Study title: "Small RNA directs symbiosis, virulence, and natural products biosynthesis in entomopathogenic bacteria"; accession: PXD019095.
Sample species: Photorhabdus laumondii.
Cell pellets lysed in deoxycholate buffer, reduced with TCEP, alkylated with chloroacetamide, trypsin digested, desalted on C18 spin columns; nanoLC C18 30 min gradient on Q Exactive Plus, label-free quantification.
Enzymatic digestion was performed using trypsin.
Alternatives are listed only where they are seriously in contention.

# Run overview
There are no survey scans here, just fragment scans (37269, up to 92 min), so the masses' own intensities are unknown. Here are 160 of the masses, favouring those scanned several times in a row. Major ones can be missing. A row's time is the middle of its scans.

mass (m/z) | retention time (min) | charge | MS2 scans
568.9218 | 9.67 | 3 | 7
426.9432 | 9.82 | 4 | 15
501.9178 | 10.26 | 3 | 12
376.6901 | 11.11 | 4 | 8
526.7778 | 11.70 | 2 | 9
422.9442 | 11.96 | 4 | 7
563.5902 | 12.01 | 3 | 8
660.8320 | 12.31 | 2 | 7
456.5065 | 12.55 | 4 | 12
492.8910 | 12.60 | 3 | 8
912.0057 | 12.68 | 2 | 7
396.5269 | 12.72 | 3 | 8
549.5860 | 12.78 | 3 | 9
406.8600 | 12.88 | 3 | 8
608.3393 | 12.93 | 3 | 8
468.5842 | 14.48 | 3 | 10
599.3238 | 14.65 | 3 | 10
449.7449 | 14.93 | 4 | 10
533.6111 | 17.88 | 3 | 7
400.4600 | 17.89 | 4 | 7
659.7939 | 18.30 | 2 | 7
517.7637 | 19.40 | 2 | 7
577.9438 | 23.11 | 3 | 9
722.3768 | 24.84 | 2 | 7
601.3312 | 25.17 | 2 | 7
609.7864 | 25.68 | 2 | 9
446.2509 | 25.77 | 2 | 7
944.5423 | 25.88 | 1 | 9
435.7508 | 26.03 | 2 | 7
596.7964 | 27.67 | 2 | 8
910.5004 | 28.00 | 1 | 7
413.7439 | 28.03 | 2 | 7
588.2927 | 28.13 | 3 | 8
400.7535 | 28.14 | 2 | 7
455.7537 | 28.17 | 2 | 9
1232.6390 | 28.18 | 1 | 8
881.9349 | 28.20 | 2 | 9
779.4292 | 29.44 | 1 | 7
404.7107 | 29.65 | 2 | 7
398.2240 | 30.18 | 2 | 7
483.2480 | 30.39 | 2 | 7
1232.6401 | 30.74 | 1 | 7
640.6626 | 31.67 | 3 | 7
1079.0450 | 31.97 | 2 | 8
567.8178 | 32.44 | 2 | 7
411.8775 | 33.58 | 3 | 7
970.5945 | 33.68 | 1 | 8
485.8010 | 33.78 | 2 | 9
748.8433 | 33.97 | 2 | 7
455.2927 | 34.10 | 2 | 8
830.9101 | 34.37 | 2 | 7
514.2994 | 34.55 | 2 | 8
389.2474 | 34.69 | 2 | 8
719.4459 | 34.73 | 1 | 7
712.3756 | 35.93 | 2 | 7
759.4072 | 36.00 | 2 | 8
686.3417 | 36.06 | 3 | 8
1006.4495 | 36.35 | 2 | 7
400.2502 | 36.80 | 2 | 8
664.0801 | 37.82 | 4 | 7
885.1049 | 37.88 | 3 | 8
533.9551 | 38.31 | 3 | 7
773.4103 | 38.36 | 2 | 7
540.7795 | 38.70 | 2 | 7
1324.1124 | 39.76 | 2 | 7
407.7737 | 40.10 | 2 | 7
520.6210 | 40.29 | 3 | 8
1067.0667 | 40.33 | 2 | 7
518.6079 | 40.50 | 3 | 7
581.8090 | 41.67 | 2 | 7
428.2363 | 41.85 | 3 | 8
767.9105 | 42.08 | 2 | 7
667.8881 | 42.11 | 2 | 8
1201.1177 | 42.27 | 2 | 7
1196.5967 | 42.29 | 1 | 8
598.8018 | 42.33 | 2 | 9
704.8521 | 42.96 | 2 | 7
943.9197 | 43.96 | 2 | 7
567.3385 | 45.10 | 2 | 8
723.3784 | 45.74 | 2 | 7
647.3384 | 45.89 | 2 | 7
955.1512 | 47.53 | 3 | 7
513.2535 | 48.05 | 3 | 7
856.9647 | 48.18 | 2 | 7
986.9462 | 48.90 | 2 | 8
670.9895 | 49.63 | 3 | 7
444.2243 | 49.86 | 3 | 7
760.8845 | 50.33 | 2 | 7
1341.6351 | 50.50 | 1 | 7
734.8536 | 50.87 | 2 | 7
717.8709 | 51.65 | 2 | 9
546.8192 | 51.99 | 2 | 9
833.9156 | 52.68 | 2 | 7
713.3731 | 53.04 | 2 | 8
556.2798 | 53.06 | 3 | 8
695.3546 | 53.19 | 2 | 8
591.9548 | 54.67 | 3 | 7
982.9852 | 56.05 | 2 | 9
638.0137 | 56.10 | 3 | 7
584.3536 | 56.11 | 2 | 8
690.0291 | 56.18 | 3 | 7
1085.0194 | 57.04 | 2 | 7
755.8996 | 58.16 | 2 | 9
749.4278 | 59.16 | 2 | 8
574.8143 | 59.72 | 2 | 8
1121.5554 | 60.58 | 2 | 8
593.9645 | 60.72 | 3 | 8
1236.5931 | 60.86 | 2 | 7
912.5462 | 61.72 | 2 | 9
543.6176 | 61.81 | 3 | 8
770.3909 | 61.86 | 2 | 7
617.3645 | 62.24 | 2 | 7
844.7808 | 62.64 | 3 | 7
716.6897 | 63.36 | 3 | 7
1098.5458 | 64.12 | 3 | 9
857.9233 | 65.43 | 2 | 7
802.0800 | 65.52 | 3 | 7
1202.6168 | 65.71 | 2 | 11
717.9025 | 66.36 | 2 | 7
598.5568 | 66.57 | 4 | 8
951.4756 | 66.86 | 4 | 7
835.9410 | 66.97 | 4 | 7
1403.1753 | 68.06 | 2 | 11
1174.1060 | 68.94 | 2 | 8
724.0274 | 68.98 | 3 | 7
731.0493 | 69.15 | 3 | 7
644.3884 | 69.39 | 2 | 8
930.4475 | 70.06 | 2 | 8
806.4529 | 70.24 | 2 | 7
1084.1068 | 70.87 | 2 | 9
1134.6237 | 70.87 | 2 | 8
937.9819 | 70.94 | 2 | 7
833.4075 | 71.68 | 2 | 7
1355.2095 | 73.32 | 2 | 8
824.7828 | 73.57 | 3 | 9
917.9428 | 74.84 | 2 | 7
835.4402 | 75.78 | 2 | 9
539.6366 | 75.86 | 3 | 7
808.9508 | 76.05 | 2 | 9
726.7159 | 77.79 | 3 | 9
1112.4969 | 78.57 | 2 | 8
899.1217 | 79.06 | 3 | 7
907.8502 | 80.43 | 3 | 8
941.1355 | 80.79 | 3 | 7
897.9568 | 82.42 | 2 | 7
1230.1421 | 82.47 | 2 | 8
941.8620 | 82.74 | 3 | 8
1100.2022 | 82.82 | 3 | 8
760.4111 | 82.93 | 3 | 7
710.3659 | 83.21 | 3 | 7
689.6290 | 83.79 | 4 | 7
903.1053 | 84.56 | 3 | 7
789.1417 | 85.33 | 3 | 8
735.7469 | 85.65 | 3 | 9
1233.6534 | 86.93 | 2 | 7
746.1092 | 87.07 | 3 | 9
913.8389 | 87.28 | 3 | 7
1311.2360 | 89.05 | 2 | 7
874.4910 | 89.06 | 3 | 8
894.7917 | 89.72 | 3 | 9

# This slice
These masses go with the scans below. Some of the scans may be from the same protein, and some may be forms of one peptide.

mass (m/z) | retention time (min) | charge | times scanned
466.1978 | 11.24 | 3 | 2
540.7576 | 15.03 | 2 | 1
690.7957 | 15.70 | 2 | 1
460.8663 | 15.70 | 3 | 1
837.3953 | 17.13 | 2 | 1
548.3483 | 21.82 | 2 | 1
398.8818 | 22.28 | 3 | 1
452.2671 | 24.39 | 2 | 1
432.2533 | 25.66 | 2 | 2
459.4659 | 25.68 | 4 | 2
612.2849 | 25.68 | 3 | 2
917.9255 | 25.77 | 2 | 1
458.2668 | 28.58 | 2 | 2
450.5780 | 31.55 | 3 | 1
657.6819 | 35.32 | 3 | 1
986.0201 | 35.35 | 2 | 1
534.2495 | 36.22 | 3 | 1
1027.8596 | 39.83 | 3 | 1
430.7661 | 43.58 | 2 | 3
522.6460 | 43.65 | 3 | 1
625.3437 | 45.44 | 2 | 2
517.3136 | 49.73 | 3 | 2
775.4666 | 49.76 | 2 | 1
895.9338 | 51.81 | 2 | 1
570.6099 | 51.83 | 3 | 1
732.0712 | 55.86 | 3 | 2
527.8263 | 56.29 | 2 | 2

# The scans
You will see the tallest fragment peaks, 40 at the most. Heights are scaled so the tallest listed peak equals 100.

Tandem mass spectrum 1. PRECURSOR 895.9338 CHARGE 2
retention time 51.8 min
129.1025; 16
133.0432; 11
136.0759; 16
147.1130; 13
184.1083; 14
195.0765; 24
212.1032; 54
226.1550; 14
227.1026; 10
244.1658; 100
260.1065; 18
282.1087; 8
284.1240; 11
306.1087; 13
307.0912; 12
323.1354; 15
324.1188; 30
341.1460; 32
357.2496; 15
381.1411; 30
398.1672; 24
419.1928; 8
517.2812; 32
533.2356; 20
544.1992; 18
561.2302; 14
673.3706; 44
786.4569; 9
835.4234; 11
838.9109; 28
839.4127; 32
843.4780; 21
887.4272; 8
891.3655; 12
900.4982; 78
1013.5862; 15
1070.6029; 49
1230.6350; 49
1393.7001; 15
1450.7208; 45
Putative peptide: NPEGYC(+57.02)GLGGIGVC(+57.02)LPK
Certainty: 99%
From: Peptide methionine sulfoxide reductase MsrA (msrA, Q7MYW1)
Assigned peaks: 147.1130: y(1) +K; 244.1658: y(2) +P; 357.2496: y(3) +L; 517.2812: y(4) +C(+57.02); 673.3706: y(6) +GV; 786.4569: y(7) +I; 843.4780: y(8) +G; 900.4982: y(9) +G; 1013.5862: y(10) +L; 1070.6029: y(11) +G; 1230.6350: y(12) +C(+57.02); 1393.7001: y(13) +Y; 1450.7208: y(14) +G; 838.9109: y(16)++ +PE; 212.1032: b(2) +NP; 341.1460: b(3) +E; 398.1672: b(4) +G; 561.2302: b(5) +Y; 891.3655: b(8) +C(+57.02)GL; 129.1025: y(1)-H2O; 226.1550: y(2)-H2O; 195.0765: b(2)-NH3; 323.1354: b(3)-H2O; 324.1188: b(3)-NH3; 381.1411: b(4)-NH3; 544.1992: b(5)-NH3; 184.1083: a(2); 533.2356: a(5); 887.4272: p-NH3++; 227.1026: int PE; 260.1065: int VC(+57.02); 284.1240: int PEG; 133.0432: C(cam) immonium; 136.0759: Y immonium; 839.4127: y(16)++ isotope

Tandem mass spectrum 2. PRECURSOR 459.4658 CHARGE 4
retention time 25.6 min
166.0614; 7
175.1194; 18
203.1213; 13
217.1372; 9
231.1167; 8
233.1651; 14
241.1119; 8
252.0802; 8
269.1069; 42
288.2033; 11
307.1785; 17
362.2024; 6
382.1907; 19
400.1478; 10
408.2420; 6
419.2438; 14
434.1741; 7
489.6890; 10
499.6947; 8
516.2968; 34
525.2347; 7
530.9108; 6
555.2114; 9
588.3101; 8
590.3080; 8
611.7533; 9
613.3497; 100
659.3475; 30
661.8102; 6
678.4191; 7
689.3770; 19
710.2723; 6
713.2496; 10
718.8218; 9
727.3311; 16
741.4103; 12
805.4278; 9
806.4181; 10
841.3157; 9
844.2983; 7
Putative peptide: IMHMAEEDHQPPMIR
Certainty: 99%
From: GTPase Der (der, Q7N702)
Assigned peaks: 175.1194: y(1) +R; 288.2033: y(2) +I; 419.2438: y(3) +M; 516.2968: y(4) +P; 613.3497: y(5) +P; 307.1785: y(5)++; 741.4103: y(6) +Q; 661.8102: y(11)++; 727.3311: y(12)++ +M; 530.9108: y(13)+++ +H; 382.1907: b(3) +IMH; 611.7533: b(10)++; 718.8218: y(12)-NH3++; 217.1372: a(2); 241.1119: int MH-CO; 269.1069: int MH; 400.1478: int MHM

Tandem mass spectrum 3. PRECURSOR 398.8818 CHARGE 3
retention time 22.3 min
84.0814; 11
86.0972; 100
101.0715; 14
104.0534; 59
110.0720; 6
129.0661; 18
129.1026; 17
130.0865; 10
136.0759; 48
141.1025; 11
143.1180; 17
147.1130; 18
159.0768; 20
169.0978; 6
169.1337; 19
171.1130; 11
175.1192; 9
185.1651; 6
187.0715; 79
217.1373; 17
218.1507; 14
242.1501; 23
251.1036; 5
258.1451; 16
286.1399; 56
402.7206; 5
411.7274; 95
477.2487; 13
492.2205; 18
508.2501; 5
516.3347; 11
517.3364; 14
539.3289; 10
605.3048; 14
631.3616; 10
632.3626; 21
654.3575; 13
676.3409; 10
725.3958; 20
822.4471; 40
Putative peptide: AGLMPADHAIAK
Certainty: 99%
From: GTPase Der (der, Q7N702)
Assigned peaks: 147.1130: y(1) +K; 218.1507: y(2) +A; 539.3289: y(5) +HAI; 654.3575: y(6) +D; 725.3958: y(7) +A; 822.4471: y(8) +P; 411.7274: y(8)++; 477.2487: y(9)++ +M; 129.0661: b(2) +AG; 242.1501: b(3) +L; 129.1026: y(1)-H2O; 130.0865: y(1)-NH3; 402.7206: y(8)-H2O++; 101.0715: a(2); 141.1025: int PA-CO; 143.1180: int GL-CO; 159.0768: int AD-CO; 169.0978: int PA; 171.1130: int GL; 187.0715: int AD; 492.2205: int PADHA; 605.3048: int PADHAI; 84.0814: K-NH3 immonium; 86.0972: L/I immonium; 104.0534: M immonium; 110.0720: H immonium

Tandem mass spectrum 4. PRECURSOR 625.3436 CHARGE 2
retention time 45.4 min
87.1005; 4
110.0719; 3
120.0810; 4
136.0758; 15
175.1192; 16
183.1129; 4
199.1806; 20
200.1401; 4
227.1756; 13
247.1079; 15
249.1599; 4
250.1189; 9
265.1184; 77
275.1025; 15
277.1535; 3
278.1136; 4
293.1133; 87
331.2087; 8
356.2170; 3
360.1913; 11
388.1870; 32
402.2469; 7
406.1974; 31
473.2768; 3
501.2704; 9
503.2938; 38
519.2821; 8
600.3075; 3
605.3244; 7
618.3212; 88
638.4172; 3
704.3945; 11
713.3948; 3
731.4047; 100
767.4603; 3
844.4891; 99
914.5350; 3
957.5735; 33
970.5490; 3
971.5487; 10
Putative peptide: EYILIDTAGVR
Certainty: 99%
From: GTPase Der (der, Q7N702)
Assigned peaks: 175.1192: y(1) +R; 331.2087: y(3) +GV; 402.2469: y(4) +A; 503.2938: y(5) +T; 618.3212: y(6) +D; 731.4047: y(7) +I; 844.4891: y(8) +L; 957.5735: y(9) +I; 293.1133: b(2) +EY; 406.1974: b(3) +I; 519.2821: b(4) +L; 600.3075: y(6)-H2O; 713.3948: y(7)-H2O; 275.1025: b(2)-H2O; 388.1870: b(3)-H2O; 501.2704: b(4)-H2O; 265.1184: a(2); 199.1806: int IL-CO; 227.1756: int IL; 249.1599: int YI-CO; 277.1535: int YI; 136.0758: Y immonium

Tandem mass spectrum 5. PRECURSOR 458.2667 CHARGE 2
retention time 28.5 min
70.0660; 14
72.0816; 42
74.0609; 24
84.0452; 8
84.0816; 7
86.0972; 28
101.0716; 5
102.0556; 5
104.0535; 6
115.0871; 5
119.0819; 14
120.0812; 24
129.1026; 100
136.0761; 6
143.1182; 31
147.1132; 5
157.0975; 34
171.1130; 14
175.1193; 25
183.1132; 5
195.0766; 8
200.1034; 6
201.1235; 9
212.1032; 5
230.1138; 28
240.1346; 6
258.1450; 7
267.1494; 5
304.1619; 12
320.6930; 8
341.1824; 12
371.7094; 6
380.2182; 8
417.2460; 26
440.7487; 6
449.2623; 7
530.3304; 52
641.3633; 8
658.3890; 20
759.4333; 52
Putative peptide: GVTQLIER
Certainty: 99%
From: GTPase Der (der, Q7N702)
Assigned peaks: 175.1193: y(1) +R; 304.1619: y(2) +E; 417.2460: y(3) +I; 530.3304: y(4) +L; 658.3890: y(5) +Q; 759.4333: y(6) +T; 380.2182: y(6)++; 157.0975: b(2) +GV; 258.1450: b(3) +T; 641.3633: y(5)-NH3; 320.6930: y(5)-H2O++; 371.7094: y(6)-NH3++; 240.1346: b(3)-H2O; 129.1026: a(2); 449.2623: p-H2O++; 183.1132: int VT-H2O; 201.1235: int VT; 212.1032: int TQ-H2O; 230.1138: int TQ; 72.0816: V immonium; 74.0609: T immonium; 84.0452: E-H2O immonium; 86.0972: L/I immonium; 101.0716: Q immonium; 102.0556: E immonium

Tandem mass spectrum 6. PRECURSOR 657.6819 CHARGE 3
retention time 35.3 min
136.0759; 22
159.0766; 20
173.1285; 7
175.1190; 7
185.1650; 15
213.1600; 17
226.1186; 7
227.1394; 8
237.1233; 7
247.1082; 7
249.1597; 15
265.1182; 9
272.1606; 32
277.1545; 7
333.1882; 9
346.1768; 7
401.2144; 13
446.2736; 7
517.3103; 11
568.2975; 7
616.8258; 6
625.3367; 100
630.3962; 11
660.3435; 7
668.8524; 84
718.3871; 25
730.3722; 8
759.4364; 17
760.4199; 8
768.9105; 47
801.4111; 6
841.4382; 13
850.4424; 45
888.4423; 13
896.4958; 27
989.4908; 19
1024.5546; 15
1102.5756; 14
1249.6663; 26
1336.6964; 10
Putative peptide: SAIYTVSPQQHELALASR
Certainty: 99%
From: Peptide methionine sulfoxide reductase MsrA (msrA, Q7MYW1)
Assigned peaks: 175.1190: y(1) +R; 333.1882: y(3) +AS; 446.2736: y(4) +L; 517.3103: y(5) +A; 630.3962: y(6) +L; 759.4364: y(7) +E; 896.4958: y(8) +H; 1024.5546: y(9) +Q; 1249.6663: y(11) +PQ; 625.3367: y(11)++; 1336.6964: y(12) +S; 668.8524: y(12)++; 718.3871: y(13)++ +V; 768.9105: y(14)++ +T; 850.4424: y(15)++ +Y; 159.0766: b(2) +SA; 272.1606: b(3) +I; 568.2975: y(10)-NH3++; 616.8258: y(11)-NH3++; 660.3435: y(12)-NH3++; 841.4382: y(15)-H2O++; 801.4111: b(8)-H2O; 226.1186: int PQ; 237.1233: int YT-CO; 247.1082: int YT-H2O; 249.1597: int IY-CO; 265.1182: int YT; 277.1545: int IY; 136.0759: Y immonium
Probably co-isolated: VIITSATIDPER (2+), giving 213.1600: b(2); 401.2144: y(3); 730.3722: y(6); 888.4423: y(8); 989.4908: y(9); 1102.5756: y(10)

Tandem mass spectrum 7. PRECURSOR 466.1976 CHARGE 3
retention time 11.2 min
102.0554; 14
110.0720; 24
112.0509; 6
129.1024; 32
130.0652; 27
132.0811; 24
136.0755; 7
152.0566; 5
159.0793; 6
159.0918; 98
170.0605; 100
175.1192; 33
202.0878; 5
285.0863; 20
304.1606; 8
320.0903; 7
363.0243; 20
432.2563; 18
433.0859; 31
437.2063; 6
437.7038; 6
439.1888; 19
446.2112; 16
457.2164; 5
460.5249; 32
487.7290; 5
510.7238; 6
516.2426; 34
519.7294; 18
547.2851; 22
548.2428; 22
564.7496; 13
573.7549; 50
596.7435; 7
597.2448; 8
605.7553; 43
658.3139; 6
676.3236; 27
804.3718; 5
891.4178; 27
Putative peptide: WDGM(+15.99)SQEDKER
Certainty: 99%
From: GTPase Der (der, Q7N702)
Assigned peaks: 175.1192: y(1) +R; 304.1606: y(2) +E; 432.2563: y(3) +K; 547.2851: y(4) +D; 676.3236: y(5) +E; 804.3718: y(6) +Q; 891.4178: y(7) +S; 446.2112: y(7)++; 519.7294: y(8)++ +M(+15.99); 548.2428: y(9)++ +G; 605.7553: y(10)++ +D; 658.3139: y(5)-H2O; 437.2063: y(7)-H2O++; 437.7038: y(7)-NH3++; 487.7290: y(8)-CH4SO++; 510.7238: y(8)-H2O++; 516.2426: y(9)-CH4SO++; 573.7549: y(10)-CH4SO++; 596.7435: y(10)-H2O++; 597.2448: y(10)-NH3++; 460.5249: p-NH3+++; 320.0903: int DGM(+15.99); 102.0554: E immonium; 159.0918: W immonium

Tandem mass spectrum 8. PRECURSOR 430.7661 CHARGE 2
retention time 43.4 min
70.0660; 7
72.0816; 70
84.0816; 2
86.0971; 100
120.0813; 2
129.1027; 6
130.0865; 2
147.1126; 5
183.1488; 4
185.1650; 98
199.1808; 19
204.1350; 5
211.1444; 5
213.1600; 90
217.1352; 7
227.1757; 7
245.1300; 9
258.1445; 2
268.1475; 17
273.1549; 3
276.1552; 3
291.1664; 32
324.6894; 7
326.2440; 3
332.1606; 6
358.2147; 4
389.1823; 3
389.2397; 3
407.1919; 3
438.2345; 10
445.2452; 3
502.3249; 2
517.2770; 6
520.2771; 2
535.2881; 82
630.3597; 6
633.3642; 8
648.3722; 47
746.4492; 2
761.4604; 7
Putative peptide: VLLPFSGK
Certainty: 99%
From: GTPase Der (der, Q7N702)
Assigned peaks: 147.1126: y(1) +K; 204.1350: y(2) +G; 291.1664: y(3) +S; 438.2345: y(4) +F; 535.2881: y(5) +P; 268.1475: y(5)++; 648.3722: y(6) +L; 324.6894: y(6)++; 761.4604: y(7) +L; 213.1600: b(2) +VL; 326.2440: b(3) +L; 129.1027: y(1)-H2O; 130.0865: y(1)-NH3; 273.1549: y(3)-H2O; 517.2770: y(5)-H2O; 630.3597: y(6)-H2O; 185.1650: a(2); 183.1488: int LP-CO; 199.1808: int LL-CO; 211.1444: int LP; 217.1352: int PF-CO; 227.1757: int LL; 245.1300: int PF; 332.1606: int PFS; 358.2147: int LPF; 389.1823: int PFSG; 445.2452: int LPFS; 70.0660: P immonium; 72.0816: V immonium; 84.0816: K-NH3 immonium; 86.0971: L/I immonium; 120.0813: F immonium

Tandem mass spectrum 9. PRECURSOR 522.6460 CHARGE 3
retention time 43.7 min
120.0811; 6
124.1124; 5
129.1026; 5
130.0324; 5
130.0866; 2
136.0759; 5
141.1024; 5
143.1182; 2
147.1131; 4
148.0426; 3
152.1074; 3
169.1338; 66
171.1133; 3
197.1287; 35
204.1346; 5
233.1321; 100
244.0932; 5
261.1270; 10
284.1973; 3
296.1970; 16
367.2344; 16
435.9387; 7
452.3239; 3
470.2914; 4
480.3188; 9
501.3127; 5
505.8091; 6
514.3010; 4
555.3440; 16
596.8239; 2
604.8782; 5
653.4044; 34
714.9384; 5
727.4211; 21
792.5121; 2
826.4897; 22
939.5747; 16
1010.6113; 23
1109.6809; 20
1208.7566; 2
Putative peptide: M(+15.99)IPVVALVGRPNVGK
Certainty: 99%
From: GTPase Der (der, Q7N702)
Assigned peaks: 147.1131: y(1) +K; 204.1346: y(2) +G; 152.1074: y(3)++ +V; 514.3010: y(5) +PN; 727.4211: y(7) +GR; 826.4897: y(8) +V; 939.5747: y(9) +L; 470.2914: y(9)++; 1010.6113: y(10) +A; 505.8091: y(10)++; 1109.6809: y(11) +V; 555.3440: y(11)++; 1208.7566: y(12) +V; 604.8782: y(12)++; 653.4044: y(13)++ +P; 435.9387: y(13)+++; 261.1270: b(2) +M(+15.99)I; 129.1026: y(1)-H2O; 130.0866: y(1)-NH3; 197.1287: b(2)-CH4SO; 233.1321: a(2); 501.3127: p-CH4SO+++; 143.1182: int VA-CO; 171.1133: int VA; 284.1973: int VAL; 296.1970: int PVV; 367.2344: int PVVA; 480.3188: int PVVAL

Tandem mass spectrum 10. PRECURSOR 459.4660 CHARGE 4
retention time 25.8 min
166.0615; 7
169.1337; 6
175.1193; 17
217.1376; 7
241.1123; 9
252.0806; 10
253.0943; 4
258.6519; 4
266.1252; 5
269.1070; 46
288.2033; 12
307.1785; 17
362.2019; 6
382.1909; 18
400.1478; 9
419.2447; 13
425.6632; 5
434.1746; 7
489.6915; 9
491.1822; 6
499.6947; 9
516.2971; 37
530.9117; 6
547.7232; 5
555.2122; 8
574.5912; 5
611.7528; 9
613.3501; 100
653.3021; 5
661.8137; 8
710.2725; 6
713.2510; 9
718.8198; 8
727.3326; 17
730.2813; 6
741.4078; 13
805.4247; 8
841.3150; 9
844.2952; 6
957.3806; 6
The same precursor as scan 2 and at about the same time. Shared peaks include scan 2's y(3), y(4), y(5), y(5)++, y(6), y(11)++, y(12)++ and y(13)+++.
Putative peptide: IMHMAEEDHQPPMIR
Certainty: 99%
From: GTPase Der (der, Q7N702)
Assigned peaks: 175.1193: y(1) +R; 288.2033: y(2) +I; 419.2447: y(3) +M; 516.2971: y(4) +P; 258.6519: y(4)++; 613.3501: y(5) +P; 307.1785: y(5)++; 741.4078: y(6) +Q; 661.8137: y(11)++; 727.3326: y(12)++ +M; 530.9117: y(13)+++ +H; 574.5912: y(14)+++ +M; 382.1909: b(3) +IMH; 957.3806: b(8); 547.7232: b(9)++ +H; 611.7528: b(10)++ +Q; 653.3021: y(11)-NH3++; 718.8198: y(12)-NH3++; 217.1376: a(2); 241.1123: int MH-CO; 253.0943: int DH; 266.1252: int HQ; 269.1070: int MH; 400.1478: int MHM

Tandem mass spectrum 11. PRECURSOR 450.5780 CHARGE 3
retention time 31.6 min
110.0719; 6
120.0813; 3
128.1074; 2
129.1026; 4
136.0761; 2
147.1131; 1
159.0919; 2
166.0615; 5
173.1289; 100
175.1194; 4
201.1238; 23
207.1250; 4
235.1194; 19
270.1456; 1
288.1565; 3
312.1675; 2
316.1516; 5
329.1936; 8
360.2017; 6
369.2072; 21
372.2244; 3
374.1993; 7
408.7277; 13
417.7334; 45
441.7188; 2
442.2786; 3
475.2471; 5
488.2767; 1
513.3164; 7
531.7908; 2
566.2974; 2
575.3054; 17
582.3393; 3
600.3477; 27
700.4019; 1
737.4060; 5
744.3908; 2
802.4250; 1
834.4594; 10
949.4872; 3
Putative peptide: SLSIDPHSALPGR
Certainty: 99%
From: Peptide methionine sulfoxide reductase MsrA (msrA, Q7MYW1)
Assigned peaks: 175.1194: y(1) +R; 329.1936: y(3) +PG; 442.2786: y(4) +L; 513.3164: y(5) +A; 600.3477: y(6) +S; 737.4060: y(7) +H; 369.2072: y(7)++; 834.4594: y(8) +P; 417.7334: y(8)++; 949.4872: y(9) +D; 475.2471: y(9)++; 531.7908: y(10)++ +I; 575.3054: y(11)++ +S; 201.1238: b(2) +SL; 288.1565: b(3) +S; 312.1675: y(3)-NH3; 582.3393: y(6)-H2O; 360.2017: y(7)-H2O++; 408.7277: y(8)-H2O++; 566.2974: y(11)-H2O++; 270.1456: b(3)-H2O; 173.1289: a(2); 207.1250: int PH-CO; 235.1194: int PH; 316.1516: int SID; 110.0719: H immonium

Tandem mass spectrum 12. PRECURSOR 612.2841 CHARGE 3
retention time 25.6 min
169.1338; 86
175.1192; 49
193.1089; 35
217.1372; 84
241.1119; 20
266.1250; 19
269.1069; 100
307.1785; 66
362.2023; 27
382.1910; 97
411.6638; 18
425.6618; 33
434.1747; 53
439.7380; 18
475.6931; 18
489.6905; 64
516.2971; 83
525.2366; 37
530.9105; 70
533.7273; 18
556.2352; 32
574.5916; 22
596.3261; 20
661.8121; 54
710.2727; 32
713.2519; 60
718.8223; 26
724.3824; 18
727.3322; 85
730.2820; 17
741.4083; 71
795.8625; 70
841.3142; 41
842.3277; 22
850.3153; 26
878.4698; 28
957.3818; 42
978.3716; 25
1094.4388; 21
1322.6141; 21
Same neutral mass as scan 2, in a different charge state and at about the same time. Recurring here: scan 2's b(3), y(1), y(4), y(5)++, y(6), y(11)++, y(12)++ and y(13)+++.
Putative peptide: IMHMAEEDHQPPMIR
Certainty: 99%
From: GTPase Der (der, Q7N702)
Assigned peaks: 175.1192: y(1) +R; 516.2971: y(4) +PMI; 307.1785: y(5)++ +P; 741.4083: y(6) +Q; 878.4698: y(7) +H; 439.7380: y(7)++; 1322.6141: y(11); 661.8121: y(11)++; 727.3322: y(12)++ +M; 795.8625: y(13)++ +H; 530.9105: y(13)+++; 574.5916: y(14)+++ +M; 382.1910: b(3) +IMH; 957.3818: b(8); 1094.4388: b(9) +H; 596.3261: y(5)-NH3; 724.3824: y(6)-NH3; 718.8223: y(12)-NH3++; 217.1372: a(2); 241.1119: int MH-CO; 266.1250: int HQ; 269.1069: int MH

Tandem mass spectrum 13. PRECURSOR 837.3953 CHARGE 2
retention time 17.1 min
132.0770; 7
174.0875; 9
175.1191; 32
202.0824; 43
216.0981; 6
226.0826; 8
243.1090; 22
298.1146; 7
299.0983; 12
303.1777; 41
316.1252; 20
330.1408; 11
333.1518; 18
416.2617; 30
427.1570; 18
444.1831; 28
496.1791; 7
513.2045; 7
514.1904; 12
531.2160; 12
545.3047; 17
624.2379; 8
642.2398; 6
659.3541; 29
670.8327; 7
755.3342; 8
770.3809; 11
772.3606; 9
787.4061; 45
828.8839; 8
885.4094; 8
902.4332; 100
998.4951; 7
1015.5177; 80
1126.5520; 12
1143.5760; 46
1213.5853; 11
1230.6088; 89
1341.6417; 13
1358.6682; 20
Putative peptide: NSNQSQLDQNEIQR
Certainty: 99%
From: Envelope stress response membrane protein PspB (pspB, A0A6L9JLV8)
Assigned peaks: 175.1191: y(1) +R; 303.1777: y(2) +Q; 416.2617: y(3) +I; 545.3047: y(4) +E; 659.3541: y(5) +N; 787.4061: y(6) +Q; 902.4332: y(7) +D; 1015.5177: y(8) +L; 1143.5760: y(9) +Q; 1230.6088: y(10) +S; 1358.6682: y(11) +Q; 202.0824: b(2) +NS; 316.1252: b(3) +N; 444.1831: b(4) +Q; 531.2160: b(5) +S; 772.3606: b(7) +QL; 770.3809: y(6)-NH3; 885.4094: y(7)-NH3; 998.4951: y(8)-NH3; 1126.5520: y(9)-NH3; 1213.5853: y(10)-NH3; 1341.6417: y(11)-NH3; 670.8327: y(11)-H2O++; 298.1146: b(3)-H2O; 299.0983: b(3)-NH3; 427.1570: b(4)-NH3; 513.2045: b(5)-H2O; 514.1904: b(5)-NH3; 755.3342: b(7)-NH3; 174.0875: a(2); 828.8839: p-NH3++; 216.0981: int QS; 243.1090: int NQ; 330.1408: int SNQ

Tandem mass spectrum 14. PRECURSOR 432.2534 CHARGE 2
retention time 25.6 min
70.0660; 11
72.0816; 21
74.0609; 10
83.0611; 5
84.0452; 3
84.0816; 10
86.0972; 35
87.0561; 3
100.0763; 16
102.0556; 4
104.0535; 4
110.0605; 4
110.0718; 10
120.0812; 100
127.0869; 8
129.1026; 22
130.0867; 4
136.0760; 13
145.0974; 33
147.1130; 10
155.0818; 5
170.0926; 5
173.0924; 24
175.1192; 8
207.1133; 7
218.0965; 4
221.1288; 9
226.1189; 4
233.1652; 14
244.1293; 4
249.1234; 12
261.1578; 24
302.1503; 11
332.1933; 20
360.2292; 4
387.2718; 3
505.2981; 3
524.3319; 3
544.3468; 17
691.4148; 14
Putative peptide: ATFLVANK
Certainty: 99%
From: GTPase Der (der, Q7N702)
Assigned peaks: 147.1130: y(1) +K; 261.1578: y(2) +N; 332.1933: y(3) +A; 544.3468: y(5) +LV; 691.4148: y(6) +F; 173.0924: b(2) +AT; 129.1026: y(1)-H2O; 130.0867: y(1)-NH3; 244.1293: y(2)-NH3; 155.0818: b(2)-H2O; 302.1503: b(3)-H2O; 145.0974: a(2); 221.1288: int TF-CO; 249.1234: int TF; 360.2292: int FLV; 72.0816: V immonium; 74.0609: T immonium; 84.0816: K-NH3 immonium; 86.0972: L/I immonium; 87.0561: N immonium; 120.0812: F immonium

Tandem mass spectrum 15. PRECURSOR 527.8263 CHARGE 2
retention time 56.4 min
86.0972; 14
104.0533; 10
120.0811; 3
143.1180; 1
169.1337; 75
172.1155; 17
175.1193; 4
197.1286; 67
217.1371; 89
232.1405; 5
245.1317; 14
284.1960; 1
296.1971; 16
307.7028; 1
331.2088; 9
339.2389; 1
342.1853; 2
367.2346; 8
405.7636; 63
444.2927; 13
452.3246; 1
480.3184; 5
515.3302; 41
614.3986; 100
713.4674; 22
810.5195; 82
Putative peptide: MIPVVALVGR
Certainty: 99%
From: GTPase Der (der, Q7N702)
Assigned peaks: 175.1193: y(1) +R; 232.1405: y(2) +G; 331.2088: y(3) +V; 444.2927: y(4) +L; 515.3302: y(5) +A; 614.3986: y(6) +V; 307.7028: y(6)++; 713.4674: y(7) +V; 810.5195: y(8) +P; 405.7636: y(8)++; 245.1317: b(2) +MI; 342.1853: b(3) +P; 217.1371: a(2); 169.1337: int PV-CO; 197.1286: int PV; 284.1960: int VAL; 296.1971: int PVV; 367.2346: int PVVA; 480.3184: int PVVAL; 86.0972: L/I immonium; 104.0533: M immonium

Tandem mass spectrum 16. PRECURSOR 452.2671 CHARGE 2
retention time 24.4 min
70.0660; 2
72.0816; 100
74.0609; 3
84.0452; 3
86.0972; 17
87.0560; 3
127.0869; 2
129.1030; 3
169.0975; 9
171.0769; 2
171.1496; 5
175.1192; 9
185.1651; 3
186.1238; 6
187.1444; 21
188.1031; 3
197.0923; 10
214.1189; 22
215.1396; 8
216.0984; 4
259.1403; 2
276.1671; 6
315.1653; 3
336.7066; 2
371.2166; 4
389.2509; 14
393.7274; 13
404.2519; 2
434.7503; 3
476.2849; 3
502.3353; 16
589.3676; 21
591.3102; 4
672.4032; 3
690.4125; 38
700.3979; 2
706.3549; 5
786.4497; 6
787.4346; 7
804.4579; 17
Putative peptide: VNTSLLTR
Certainty: 99%
From: GTPase Der (der, Q7N702)
Assigned peaks: 175.1192: y(1) +R; 276.1671: y(2) +T; 389.2509: y(3) +L; 502.3353: y(4) +L; 589.3676: y(5) +S; 690.4125: y(6) +T; 804.4579: y(7) +N; 214.1189: b(2) +VN; 315.1653: b(3) +T; 259.1403: y(2)-NH3; 672.4032: y(6)-H2O; 336.7066: y(6)-H2O++; 786.4497: y(7)-H2O; 787.4346: y(7)-NH3; 393.7274: y(7)-H2O++; 197.0923: b(2)-NH3; 186.1238: a(2); 187.1444: int LT-CO; 188.1031: int NT-CO; 215.1396: int LT; 216.0984: int NT; 72.0816: V immonium; 74.0609: T immonium; 86.0972: L/I immonium; 87.0560: N immonium

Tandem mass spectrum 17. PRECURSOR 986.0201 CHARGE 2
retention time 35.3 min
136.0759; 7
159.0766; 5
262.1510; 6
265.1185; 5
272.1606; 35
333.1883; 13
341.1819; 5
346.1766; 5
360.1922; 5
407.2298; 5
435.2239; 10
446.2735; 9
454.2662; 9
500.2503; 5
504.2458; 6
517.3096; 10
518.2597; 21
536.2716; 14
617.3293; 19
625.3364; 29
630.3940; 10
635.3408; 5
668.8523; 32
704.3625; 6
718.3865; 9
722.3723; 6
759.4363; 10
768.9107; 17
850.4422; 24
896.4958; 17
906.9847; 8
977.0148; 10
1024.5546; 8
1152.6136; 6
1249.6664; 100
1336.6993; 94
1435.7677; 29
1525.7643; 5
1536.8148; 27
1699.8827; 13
Same neutral mass as scan 6, in a different charge state and at about the same time. Recurring here: that scan's y(9), y(11), y(11)++, y(12), y(12)++, y(13)++, y(14)++ and y(15)++.
Putative peptide: SAIYTVSPQQHELALASR
Certainty: 99%
From: Peptide methionine sulfoxide reductase MsrA (msrA, Q7MYW1)
Assigned peaks: 262.1510: y(2) +SR; 333.1883: y(3) +A; 446.2735: y(4) +L; 517.3096: y(5) +A; 630.3940: y(6) +L; 759.4363: y(7) +E; 896.4958: y(8) +H; 1024.5546: y(9) +Q; 1152.6136: y(10) +Q; 1249.6664: y(11) +P; 625.3364: y(11)++; 1336.6993: y(12) +S; 668.8523: y(12)++; 1435.7677: y(13) +V; 718.3865: y(13)++; 1536.8148: y(14) +T; 768.9107: y(14)++; 1699.8827: y(15) +Y; 850.4422: y(15)++; 906.9847: y(16)++ +I; 159.0766: b(2) +SA; 272.1606: b(3) +I; 435.2239: b(4) +Y; 536.2716: b(5) +T; 635.3408: b(6) +V; 722.3723: b(7) +S; 1525.7643: b(14); 518.2597: b(5)-H2O; 617.3293: b(6)-H2O; 704.3625: b(7)-H2O; 407.2298: a(4); 977.0148: p-H2O++; 265.1185: int YT; 136.0759: Y immonium

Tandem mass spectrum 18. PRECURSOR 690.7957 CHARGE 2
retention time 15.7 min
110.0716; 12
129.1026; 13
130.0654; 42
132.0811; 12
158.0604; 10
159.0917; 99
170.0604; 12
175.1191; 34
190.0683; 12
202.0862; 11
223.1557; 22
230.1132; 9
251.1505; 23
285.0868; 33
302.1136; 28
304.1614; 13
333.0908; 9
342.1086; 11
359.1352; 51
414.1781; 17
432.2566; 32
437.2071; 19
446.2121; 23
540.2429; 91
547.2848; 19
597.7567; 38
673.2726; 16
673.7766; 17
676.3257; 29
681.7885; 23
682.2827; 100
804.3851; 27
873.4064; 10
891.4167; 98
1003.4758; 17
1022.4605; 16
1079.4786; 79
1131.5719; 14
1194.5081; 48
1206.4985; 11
Relative to scan 7, this peptide measures about 15.99 Da lighter. The peaks in common include scan 7's y(1), y(2), y(3), y(4), y(5), y(6), y(7) and y(7)++. Shifted by that mass, divided by the ion's charge: that scan's y(9)++ to 540.2429, y(10)++ to 597.7567.
Putative peptide: WDGMSQEDKER
Certainty: 99%
From: GTPase Der (der, Q7N702)
Assigned peaks: 175.1191: y(1) +R; 304.1614: y(2) +E; 432.2566: y(3) +K; 547.2848: y(4) +D; 676.3257: y(5) +E; 804.3851: y(6) +Q; 891.4167: y(7) +S; 446.2121: y(7)++; 1022.4605: y(8) +M; 1079.4786: y(9) +G; 540.2429: y(9)++; 1194.5081: y(10) +D; 597.7567: y(10)++; 302.1136: b(2) +WD; 359.1352: b(3) +G; 873.4064: y(7)-H2O; 437.2071: y(7)-H2O++; 681.7885: p-H2O++; 682.2827: p-NH3++; 159.0917: W immonium

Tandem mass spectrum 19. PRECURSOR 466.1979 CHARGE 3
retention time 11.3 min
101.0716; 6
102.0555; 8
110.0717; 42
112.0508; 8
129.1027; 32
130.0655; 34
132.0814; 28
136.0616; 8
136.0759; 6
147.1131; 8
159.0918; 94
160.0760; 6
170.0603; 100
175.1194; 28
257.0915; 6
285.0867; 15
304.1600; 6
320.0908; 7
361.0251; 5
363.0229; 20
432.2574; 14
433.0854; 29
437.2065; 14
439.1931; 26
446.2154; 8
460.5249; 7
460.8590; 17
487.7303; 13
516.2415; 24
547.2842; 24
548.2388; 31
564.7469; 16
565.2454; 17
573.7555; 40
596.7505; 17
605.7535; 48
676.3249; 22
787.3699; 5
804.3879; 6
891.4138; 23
The same precursor as scan 7 and at about the same time. The peaks in common include scan 7's y(3), y(4), y(5), y(6), y(7), y(7)++, y(9)++ and y(10)++.
Putative peptide: WDGM(+15.99)SQEDKER
Certainty: 99%
From: GTPase Der (der, Q7N702)
Assigned peaks: 175.1194: y(1) +R; 304.1600: y(2) +E; 432.2574: y(3) +K; 547.2842: y(4) +D; 676.3249: y(5) +E; 804.3879: y(6) +Q; 891.4138: y(7) +S; 446.2154: y(7)++; 548.2388: y(9)++ +GM(+15.99); 605.7535: y(10)++ +D; 787.3699: y(6)-NH3; 437.2065: y(7)-H2O++; 516.2415: y(9)-CH4SO++; 573.7555: y(10)-CH4SO++; 596.7505: y(10)-H2O++; 460.5249: p-NH3+++; 320.0908: int DGM(+15.99); 101.0716: Q immonium; 102.0555: E immonium; 159.0918: W immonium

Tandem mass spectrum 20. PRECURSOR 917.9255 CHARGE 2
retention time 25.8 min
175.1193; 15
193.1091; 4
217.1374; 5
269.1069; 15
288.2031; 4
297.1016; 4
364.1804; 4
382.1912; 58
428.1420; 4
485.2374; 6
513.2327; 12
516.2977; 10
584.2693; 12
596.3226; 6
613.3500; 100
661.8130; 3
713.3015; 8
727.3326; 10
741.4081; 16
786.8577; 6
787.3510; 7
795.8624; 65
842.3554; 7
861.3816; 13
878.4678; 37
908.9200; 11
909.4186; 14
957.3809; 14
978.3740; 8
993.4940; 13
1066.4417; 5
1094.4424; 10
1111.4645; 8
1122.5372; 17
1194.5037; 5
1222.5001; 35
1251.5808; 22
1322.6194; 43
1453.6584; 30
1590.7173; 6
Same neutral mass as scan 10, at another charge and at about the same time. Shared peaks include that scan's b(8), y(1), y(2), y(4), y(5), y(6), y(11)++ and y(12)++.
Putative peptide: IMHMAEEDHQPPMIR
Certainty: 99%
From: GTPase Der (der, Q7N702)
Assigned peaks: 175.1193: y(1) +R; 288.2031: y(2) +I; 516.2977: y(4) +PM; 613.3500: y(5) +P; 741.4081: y(6) +Q; 878.4678: y(7) +H; 993.4940: y(8) +D; 1122.5372: y(9) +E; 1251.5808: y(10) +E; 1322.6194: y(11) +A; 661.8130: y(11)++; 1453.6584: y(12) +M; 727.3326: y(12)++; 1590.7173: y(13) +H; 795.8624: y(13)++; 861.3816: y(14)++ +M; 382.1912: b(3) +IMH; 513.2327: b(4) +M; 584.2693: b(5) +A; 842.3554: b(7) +EE; 957.3809: b(8) +D; 1094.4424: b(9) +H; 1222.5001: b(10) +Q; 596.3226: y(5)-NH3; 786.8577: y(13)-H2O++; 787.3510: y(13)-NH3++; 364.1804: b(3)-H2O; 217.1374: a(2); 485.2374: a(4); 1066.4417: a(9); 1194.5037: a(10); 908.9200: p-H2O++; 909.4186: p-NH3++; 269.1069: int MH

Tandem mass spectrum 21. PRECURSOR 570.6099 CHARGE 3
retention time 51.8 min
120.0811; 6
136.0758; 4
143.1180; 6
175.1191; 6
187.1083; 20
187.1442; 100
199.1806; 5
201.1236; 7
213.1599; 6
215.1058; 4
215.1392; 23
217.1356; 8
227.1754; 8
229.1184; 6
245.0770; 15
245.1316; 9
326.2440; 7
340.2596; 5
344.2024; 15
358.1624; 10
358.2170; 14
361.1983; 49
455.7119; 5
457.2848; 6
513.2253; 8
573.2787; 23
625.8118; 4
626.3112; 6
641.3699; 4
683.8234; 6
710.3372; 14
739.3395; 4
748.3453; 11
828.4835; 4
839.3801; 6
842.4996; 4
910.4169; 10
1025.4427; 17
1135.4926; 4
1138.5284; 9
Putative peptide: TLEDILDAEHPDWR
Certainty: 99%
From: Envelope stress response membrane protein PspB (pspB, A0A6L9JLV8)
Assigned peaks: 175.1191: y(1) +R; 361.1983: y(2) +W; 573.2787: y(4) +PD; 710.3372: y(5) +H; 839.3801: y(6) +E; 910.4169: y(7) +A; 455.7119: y(7)++; 1025.4427: y(8) +D; 513.2253: y(8)++; 1138.5284: y(9) +L; 626.3112: y(10)++ +I; 683.8234: y(11)++ +D; 748.3453: y(12)++ +E; 215.1392: b(2) +TL; 739.3395: y(12)-H2O++; 187.1442: a(2); 199.1806: int IL-CO; 201.1236: int DI-CO; 227.1754: int IL; 229.1184: int DI; 245.0770: int ED; 358.1624: int LED

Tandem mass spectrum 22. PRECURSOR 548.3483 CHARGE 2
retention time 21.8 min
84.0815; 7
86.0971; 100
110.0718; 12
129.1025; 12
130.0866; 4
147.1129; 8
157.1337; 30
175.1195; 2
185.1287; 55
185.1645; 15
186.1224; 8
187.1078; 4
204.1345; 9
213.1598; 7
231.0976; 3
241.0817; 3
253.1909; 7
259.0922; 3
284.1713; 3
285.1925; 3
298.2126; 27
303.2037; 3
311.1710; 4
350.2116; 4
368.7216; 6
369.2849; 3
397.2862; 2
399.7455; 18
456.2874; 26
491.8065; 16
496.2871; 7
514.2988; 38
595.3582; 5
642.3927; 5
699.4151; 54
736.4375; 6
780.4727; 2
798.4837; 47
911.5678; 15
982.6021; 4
Putative peptide: LAIVGKPNVGK
Certainty: 99%
From: GTPase Der (der, Q7N702)
Assigned peaks: 147.1129: y(1) +K; 204.1345: y(2) +G; 303.2037: y(3) +V; 514.2988: y(5) +PN; 642.3927: y(6) +K; 699.4151: y(7) +G; 350.2116: y(7)++; 798.4837: y(8) +V; 399.7455: y(8)++; 911.5678: y(9) +I; 456.2874: y(9)++; 982.6021: y(10) +A; 491.8065: y(10)++; 185.1287: b(2) +LA; 298.2126: b(3) +I; 129.1025: y(1)-H2O; 130.0866: y(1)-NH3; 186.1224: y(2)-H2O; 187.1078: y(2)-NH3; 285.1925: y(3)-H2O; 157.1337: a(2); 185.1645: int IV-CO; 213.1598: int IV; 311.1710: int PNV; 84.0815: K-NH3 immonium; 86.0971: L/I immonium

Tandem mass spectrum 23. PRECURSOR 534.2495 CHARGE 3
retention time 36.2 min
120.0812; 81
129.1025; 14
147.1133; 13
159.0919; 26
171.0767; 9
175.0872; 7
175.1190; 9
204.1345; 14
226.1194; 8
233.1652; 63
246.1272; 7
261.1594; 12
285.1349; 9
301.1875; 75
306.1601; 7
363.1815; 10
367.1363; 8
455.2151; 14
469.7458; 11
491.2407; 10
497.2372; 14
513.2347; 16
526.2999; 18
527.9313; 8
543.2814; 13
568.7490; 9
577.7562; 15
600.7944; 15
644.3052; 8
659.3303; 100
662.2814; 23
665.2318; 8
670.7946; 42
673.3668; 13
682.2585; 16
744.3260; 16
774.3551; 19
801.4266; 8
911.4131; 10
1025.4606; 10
Putative peptide: LFWENHDPAQGMR
Certainty: 99%
From: Peptide methionine sulfoxide reductase MsrA (msrA, Q7MYW1)
Assigned peaks: 175.1190: y(1) +R; 306.1601: y(2) +M; 363.1815: y(3) +G; 491.2407: y(4) +Q; 246.1272: y(4)++; 659.3303: y(6) +PA; 774.3551: y(7) +D; 911.4131: y(8) +H; 1025.4606: y(9) +N; 513.2347: y(9)++; 577.7562: y(10)++ +E; 670.7946: y(11)++ +W; 744.3260: y(12)++ +F; 261.1594: b(2) +LF; 568.7490: y(10)-H2O++; 662.2814: y(11)-NH3++; 233.1652: a(2); 367.1363: int NHD; 120.0812: F immonium; 159.0919: W immonium
Probably co-isolated: QSALDFHQFPQPGK (3+), giving 147.1133: y(1); 204.1345: y(2); 301.1875: y(3); 526.2999: y(5); 673.3668: y(6); 801.4266: y(7)

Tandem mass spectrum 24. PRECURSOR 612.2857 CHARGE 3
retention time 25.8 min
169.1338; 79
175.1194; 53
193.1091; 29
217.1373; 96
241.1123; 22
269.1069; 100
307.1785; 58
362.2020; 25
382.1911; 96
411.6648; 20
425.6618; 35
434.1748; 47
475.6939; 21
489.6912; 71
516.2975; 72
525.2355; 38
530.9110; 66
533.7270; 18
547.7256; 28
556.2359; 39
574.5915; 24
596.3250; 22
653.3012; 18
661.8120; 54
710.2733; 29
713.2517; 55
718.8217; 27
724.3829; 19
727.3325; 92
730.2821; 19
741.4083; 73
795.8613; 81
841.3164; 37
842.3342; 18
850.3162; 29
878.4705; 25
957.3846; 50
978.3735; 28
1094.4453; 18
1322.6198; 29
Same neutral mass as scan 10, at another charge and at about the same time. Shared peaks include that scan's y(1), y(4), y(5)++, y(6), y(11)++, y(12)++, y(13)+++ and y(14)+++.
Putative peptide: IMHMAEEDHQPPMIR
Certainty: 99%
From: GTPase Der (der, Q7N702)
Assigned peaks: 175.1194: y(1) +R; 516.2975: y(4) +PMI; 307.1785: y(5)++ +P; 741.4083: y(6) +Q; 878.4705: y(7) +H; 1322.6198: y(11); 661.8120: y(11)++; 727.3325: y(12)++ +M; 795.8613: y(13)++ +H; 530.9110: y(13)+++; 574.5915: y(14)+++ +M; 382.1911: b(3) +IMH; 957.3846: b(8); 1094.4453: b(9) +H; 547.7256: b(9)++; 596.3250: y(5)-NH3; 724.3829: y(6)-NH3; 653.3012: y(11)-NH3++; 718.8217: y(12)-NH3++; 217.1373: a(2); 241.1123: int MH-CO; 269.1069: int MH

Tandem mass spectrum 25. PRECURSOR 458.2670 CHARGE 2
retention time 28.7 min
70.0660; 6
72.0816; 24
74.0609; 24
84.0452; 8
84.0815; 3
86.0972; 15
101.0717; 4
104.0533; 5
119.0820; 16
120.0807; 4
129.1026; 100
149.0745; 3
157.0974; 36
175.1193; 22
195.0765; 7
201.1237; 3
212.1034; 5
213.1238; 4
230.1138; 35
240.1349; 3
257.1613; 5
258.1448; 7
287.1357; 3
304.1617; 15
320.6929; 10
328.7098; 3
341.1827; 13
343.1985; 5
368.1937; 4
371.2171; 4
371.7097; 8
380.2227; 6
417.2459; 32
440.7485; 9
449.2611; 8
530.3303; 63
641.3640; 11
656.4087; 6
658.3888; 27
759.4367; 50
The same precursor as scan 5 and at about the same time. The peaks in common include that scan's b(3), y(1), y(2), y(3), y(4), y(5), y(6) and y(6)++.
Putative peptide: GVTQLIER
Certainty: 99%
From: GTPase Der (der, Q7N702)
Assigned peaks: 175.1193: y(1) +R; 304.1617: y(2) +E; 417.2459: y(3) +I; 530.3303: y(4) +L; 658.3888: y(5) +Q; 759.4367: y(6) +T; 380.2227: y(6)++; 157.0974: b(2) +GV; 258.1448: b(3) +T; 287.1357: y(2)-NH3; 641.3640: y(5)-NH3; 320.6929: y(5)-H2O++; 371.2171: y(6)-H2O++; 371.7097: y(6)-NH3++; 240.1349: b(3)-H2O; 368.1937: b(4)-H2O; 129.1026: a(2); 449.2611: p-H2O++; 201.1237: int VT; 212.1034: int TQ-H2O; 230.1138: int TQ; 343.1985: int TQL; 72.0816: V immonium; 74.0609: T immonium; 84.0452: E-H2O immonium; 86.0972: L/I immonium; 101.0717: Q immonium

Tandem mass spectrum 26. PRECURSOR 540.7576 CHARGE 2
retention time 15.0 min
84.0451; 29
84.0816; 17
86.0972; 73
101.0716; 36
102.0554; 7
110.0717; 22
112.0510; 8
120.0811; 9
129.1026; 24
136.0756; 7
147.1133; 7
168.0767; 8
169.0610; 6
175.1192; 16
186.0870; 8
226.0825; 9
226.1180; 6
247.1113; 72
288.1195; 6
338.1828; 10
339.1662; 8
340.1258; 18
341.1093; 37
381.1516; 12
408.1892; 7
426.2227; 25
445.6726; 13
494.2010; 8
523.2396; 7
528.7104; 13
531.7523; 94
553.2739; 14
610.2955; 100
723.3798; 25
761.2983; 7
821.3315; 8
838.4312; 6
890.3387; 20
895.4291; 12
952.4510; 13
Putative peptide: QGGDIGSQYR
Certainty: 99%
From: Peptide methionine sulfoxide reductase MsrA (msrA, Q7MYW1)
Assigned peaks: 175.1192: y(1) +R; 338.1828: y(2) +Y; 553.2739: y(4) +SQ; 610.2955: y(5) +G; 723.3798: y(6) +I; 895.4291: y(8) +GD; 952.4510: y(9) +G; 186.0870: b(2) +QG; 168.0767: b(2)-H2O; 169.0610: b(2)-NH3; 226.0825: b(3)-NH3; 340.1258: b(4)-H2O; 341.1093: b(4)-NH3; 101.0716: a(1); 531.7523: p-H2O++; 84.0451: Q-NH3 immonium; 86.0972: L/I immonium; 136.0756: Y immonium

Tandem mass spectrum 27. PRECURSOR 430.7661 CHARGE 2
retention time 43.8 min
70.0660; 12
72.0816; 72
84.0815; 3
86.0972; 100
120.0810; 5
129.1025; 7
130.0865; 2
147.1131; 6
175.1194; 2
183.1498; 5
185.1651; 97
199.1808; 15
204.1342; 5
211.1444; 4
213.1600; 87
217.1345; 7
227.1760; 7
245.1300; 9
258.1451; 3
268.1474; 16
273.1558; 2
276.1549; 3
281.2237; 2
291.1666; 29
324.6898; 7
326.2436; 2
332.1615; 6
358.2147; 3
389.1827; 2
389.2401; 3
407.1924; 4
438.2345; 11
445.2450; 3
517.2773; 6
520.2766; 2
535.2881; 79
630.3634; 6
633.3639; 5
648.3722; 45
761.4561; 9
The same precursor as scan 8 and at about the same time. The peaks in common include that scan's y(2), y(3), y(4), y(5), y(5)++, y(6), y(6)++ and y(7).
Putative peptide: VLLPFSGK
Certainty: 99%
From: GTPase Der (der, Q7N702)
Assigned peaks: 147.1131: y(1) +K; 204.1342: y(2) +G; 291.1666: y(3) +S; 438.2345: y(4) +F; 535.2881: y(5) +P; 268.1474: y(5)++; 648.3722: y(6) +L; 324.6898: y(6)++; 761.4561: y(7) +L; 213.1600: b(2) +VL; 326.2436: b(3) +L; 129.1025: y(1)-H2O; 130.0865: y(1)-NH3; 273.1558: y(3)-H2O; 517.2773: y(5)-H2O; 630.3634: y(6)-H2O; 185.1651: a(2); 183.1498: int LP-CO; 199.1808: int LL-CO; 211.1444: int LP; 217.1345: int PF-CO; 227.1760: int LL; 245.1300: int PF; 332.1615: int PFS; 358.2147: int LPF; 389.1827: int PFSG; 445.2450: int LPFS; 70.0660: P immonium; 72.0816: V immonium; 84.0815: K-NH3 immonium; 86.0972: L/I immonium; 120.0810: F immonium

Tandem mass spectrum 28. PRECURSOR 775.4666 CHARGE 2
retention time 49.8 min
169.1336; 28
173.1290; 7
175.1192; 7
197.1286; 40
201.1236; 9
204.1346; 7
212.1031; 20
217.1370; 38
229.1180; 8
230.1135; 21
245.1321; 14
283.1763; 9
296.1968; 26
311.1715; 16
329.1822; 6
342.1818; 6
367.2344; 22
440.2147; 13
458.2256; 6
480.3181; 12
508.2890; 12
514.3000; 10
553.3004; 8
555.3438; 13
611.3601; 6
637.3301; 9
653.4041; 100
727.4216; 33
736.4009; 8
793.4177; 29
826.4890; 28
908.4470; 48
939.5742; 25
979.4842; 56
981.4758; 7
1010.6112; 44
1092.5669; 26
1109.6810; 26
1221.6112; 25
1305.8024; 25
Against scan 9, this peptide measures about 16.00 Da lighter. Shared peaks include scan 9's y(5), y(7), y(8), y(9), y(10), y(11), y(11)++ and y(13)++. Shifted by that mass: that scan's b(2) to 245.1321.
Putative peptide: MIPVVALVGRPNVGK
Certainty: 99%
From: GTPase Der (der, Q7N702)
Assigned peaks: 204.1346: y(2) +GK; 514.3000: y(5) +PNV; 727.4216: y(7) +GR; 826.4890: y(8) +V; 939.5742: y(9) +L; 1010.6112: y(10) +A; 1109.6810: y(11) +V; 555.3438: y(11)++; 1305.8024: y(13) +PV; 653.4041: y(13)++; 245.1321: b(2) +MI; 342.1818: b(3) +P; 611.3601: b(6) +VVA; 217.1370: a(2); 169.1336: int PV-CO; 197.1286: int PV; 212.1031: int PN; 296.1968: int PVV; 311.1715: int PNV; 367.2344: int PVVA; 480.3181: int PVVAL

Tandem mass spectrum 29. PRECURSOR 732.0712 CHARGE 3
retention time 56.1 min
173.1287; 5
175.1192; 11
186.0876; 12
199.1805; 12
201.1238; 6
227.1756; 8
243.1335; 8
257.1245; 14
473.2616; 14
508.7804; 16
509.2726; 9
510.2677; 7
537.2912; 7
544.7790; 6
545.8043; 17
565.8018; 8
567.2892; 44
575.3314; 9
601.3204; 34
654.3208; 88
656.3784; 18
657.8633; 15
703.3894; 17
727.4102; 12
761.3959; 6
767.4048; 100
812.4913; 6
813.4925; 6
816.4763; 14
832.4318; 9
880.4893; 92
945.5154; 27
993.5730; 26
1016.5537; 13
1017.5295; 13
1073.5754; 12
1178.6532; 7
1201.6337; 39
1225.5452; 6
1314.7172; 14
Putative peptide: no confident match

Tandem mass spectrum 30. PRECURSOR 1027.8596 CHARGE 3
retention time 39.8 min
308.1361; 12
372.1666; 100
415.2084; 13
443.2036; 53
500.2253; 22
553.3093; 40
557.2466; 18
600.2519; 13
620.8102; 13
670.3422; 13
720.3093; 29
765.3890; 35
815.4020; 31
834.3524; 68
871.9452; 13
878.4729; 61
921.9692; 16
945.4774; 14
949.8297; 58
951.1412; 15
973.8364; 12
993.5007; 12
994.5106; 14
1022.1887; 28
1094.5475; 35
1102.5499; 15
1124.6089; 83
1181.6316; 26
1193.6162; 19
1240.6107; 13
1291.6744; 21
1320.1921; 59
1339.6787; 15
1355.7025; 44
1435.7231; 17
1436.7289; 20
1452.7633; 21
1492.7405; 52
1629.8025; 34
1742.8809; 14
Putative peptide: YAHAGGYNPPIVVIHGNQVTDLPDSYKR
Certainty: 99%
From: GTPase Der (der, Q7N702)
Assigned peaks: 553.3093: y(4); 765.3890: y(6) +PD; 878.4729: y(7) +L; 993.5007: y(8) +D; 1094.5475: y(9) +T; 1193.6162: y(10) +V; 1435.7231: y(12) +NQ; 1492.7405: y(13) +G; 1629.8025: y(14) +H; 815.4020: y(14)++; 1742.8809: y(15) +I; 871.9452: y(15)++; 1124.6089: y(20)++; 1181.6316: y(21)++ +N; 1291.6744: y(23)++ +GY; 1320.1921: y(24)++ +G; 1355.7025: y(25)++ +A; 949.8297: y(26)+++ +H; 372.1666: b(3) +YAH; 443.2036: b(4) +A; 500.2253: b(5) +G; 557.2466: b(6) +G; 720.3093: b(7) +Y; 834.3524: b(8) +N; 1240.6107: b(12); 620.8102: b(12)++; 1339.6787: b(13) +V; 670.3422: b(13)++; 1452.7633: b(14) +I; 994.5106: b(19)++; 1102.5499: b(21)++ +TD; 415.2084: a(4); 1022.1887: p-NH3+++; 1436.7289: y(12) isotope

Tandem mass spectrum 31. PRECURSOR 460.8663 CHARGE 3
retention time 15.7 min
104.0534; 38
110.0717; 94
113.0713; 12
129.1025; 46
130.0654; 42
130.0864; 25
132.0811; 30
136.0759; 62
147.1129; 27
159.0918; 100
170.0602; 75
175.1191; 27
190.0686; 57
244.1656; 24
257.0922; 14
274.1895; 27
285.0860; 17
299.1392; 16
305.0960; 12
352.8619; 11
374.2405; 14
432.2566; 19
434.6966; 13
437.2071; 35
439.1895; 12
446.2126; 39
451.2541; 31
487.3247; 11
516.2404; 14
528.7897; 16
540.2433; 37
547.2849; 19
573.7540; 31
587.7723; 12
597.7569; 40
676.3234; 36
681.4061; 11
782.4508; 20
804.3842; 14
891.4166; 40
The same neutral mass as scan 18, in a different charge state and at about the same time. The peaks in common include scan 18's y(3), y(4), y(5), y(6), y(7), y(7)++, y(9)++ and y(10)++.
Putative peptide: WDGMSQEDKER
Certainty: 99%
From: GTPase Der (der, Q7N702)
Assigned peaks: 175.1191: y(1) +R; 432.2566: y(3) +KE; 547.2849: y(4) +D; 676.3234: y(5) +E; 804.3842: y(6) +Q; 891.4166: y(7) +S; 446.2126: y(7)++; 540.2433: y(9)++ +GM; 597.7569: y(10)++ +D; 437.2071: y(7)-H2O++; 104.0534: M immonium; 159.0918: W immonium

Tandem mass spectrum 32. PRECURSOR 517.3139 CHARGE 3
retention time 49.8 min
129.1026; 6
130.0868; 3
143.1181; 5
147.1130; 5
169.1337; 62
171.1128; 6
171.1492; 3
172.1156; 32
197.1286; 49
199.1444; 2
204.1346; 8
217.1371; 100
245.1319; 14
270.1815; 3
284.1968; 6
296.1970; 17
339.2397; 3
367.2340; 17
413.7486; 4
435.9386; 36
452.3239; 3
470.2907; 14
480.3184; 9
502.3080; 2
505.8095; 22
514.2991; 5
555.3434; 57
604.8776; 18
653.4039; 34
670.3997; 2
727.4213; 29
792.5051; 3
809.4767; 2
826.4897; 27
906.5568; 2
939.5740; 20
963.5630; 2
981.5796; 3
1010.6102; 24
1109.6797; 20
The same neutral mass as scan 28, at another charge and at about the same time. Shared peaks include that scan's y(5), y(7), y(8), y(9), y(10), y(11), y(11)++ and y(13)++.
Putative peptide: MIPVVALVGRPNVGK
Certainty: 99%
From: GTPase Der (der, Q7N702)
Assigned peaks: 147.1130: y(1) +K; 204.1346: y(2) +G; 514.2991: y(5) +PNV; 670.3997: y(6) +R; 727.4213: y(7) +G; 826.4897: y(8) +V; 413.7486: y(8)++; 939.5740: y(9) +L; 470.2907: y(9)++; 1010.6102: y(10) +A; 505.8095: y(10)++; 1109.6797: y(11) +V; 555.3434: y(11)++; 604.8776: y(12)++ +V; 653.4039: y(13)++ +P; 435.9386: y(13)+++; 245.1319: b(2) +MI; 129.1026: y(1)-H2O; 130.0868: y(1)-NH3; 217.1371: a(2); 143.1181: int VA-CO; 169.1337: int PV-CO; 171.1128: int VA; 171.1492: int VV-CO; 197.1286: int PV; 199.1444: int VV; 270.1815: int VVA; 284.1968: int VAL; 296.1970: int PVV; 367.2340: int PVVA; 480.3184: int PVVAL

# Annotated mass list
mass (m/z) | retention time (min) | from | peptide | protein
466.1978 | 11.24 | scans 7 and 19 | WDGM(+15.99)SQEDKER | der
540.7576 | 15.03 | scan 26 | QGGDIGSQYR | msrA
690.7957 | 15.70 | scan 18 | WDGMSQEDKER | der
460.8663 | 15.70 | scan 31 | WDGMSQEDKER | der
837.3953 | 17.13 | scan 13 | NSNQSQLDQNEIQR | pspB
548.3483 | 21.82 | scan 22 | LAIVGKPNVGK | der
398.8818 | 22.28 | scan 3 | AGLMPADHAIAK | der
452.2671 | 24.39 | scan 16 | VNTSLLTR | der
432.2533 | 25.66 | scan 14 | ATFLVANK | der
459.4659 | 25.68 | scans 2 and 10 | IMHMAEEDHQPPMIR | der
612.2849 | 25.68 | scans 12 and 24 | IMHMAEEDHQPPMIR | der
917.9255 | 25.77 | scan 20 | IMHMAEEDHQPPMIR | der
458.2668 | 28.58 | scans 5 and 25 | GVTQLIER | der
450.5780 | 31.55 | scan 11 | SLSIDPHSALPGR | msrA
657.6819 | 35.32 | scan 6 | SAIYTVSPQQHELALASR | msrA
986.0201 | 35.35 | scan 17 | SAIYTVSPQQHELALASR | msrA
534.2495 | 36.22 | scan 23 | LFWENHDPAQGMR | msrA
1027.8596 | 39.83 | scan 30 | YAHAGGYNPPIVVIHGNQVTDLPDSYKR | der
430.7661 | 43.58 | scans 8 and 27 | VLLPFSGK | der
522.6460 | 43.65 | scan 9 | M(+15.99)IPVVALVGRPNVGK | der
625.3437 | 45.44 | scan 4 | EYILIDTAGVR | der
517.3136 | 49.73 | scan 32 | MIPVVALVGRPNVGK | der
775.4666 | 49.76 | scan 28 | MIPVVALVGRPNVGK | der
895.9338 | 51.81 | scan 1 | NPEGYC(+57.02)GLGGIGVC(+57.02)LPK | msrA
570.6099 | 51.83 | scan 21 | TLEDILDAEHPDWR | pspB
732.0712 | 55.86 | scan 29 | unassigned | -
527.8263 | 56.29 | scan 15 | MIPVVALVGR | der

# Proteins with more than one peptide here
- Scans 1, 6, 11, 17, 23 and 26: 5 peptides of Peptide methionine sulfoxide reductase MsrA (msrA, Q7MYW1). These scans cover residues 8-20, 115-155 and 195-211 of its 215 residues.
- Scans 2, 3, 4, 5, 7, 8, 9, 10, 12, 14, 15, 16, 18, 19, 20, 22, 24, 25, 27, 28, 30, 31 and 32: 12 peptides of GTPase Der (der, Q7N702). These scans cover residues 1-15, 93-104, 112-119, 150-165, 209-219, 255-265, 327-337, 383-405 and 413-440 of its 493 residues.
- Scans 13 and 21: 2 peptides of Envelope stress response membrane protein PspB (pspB, A0A6L9JLV8). These scans cover residues 30-43 and 57-70 of its 72 residues.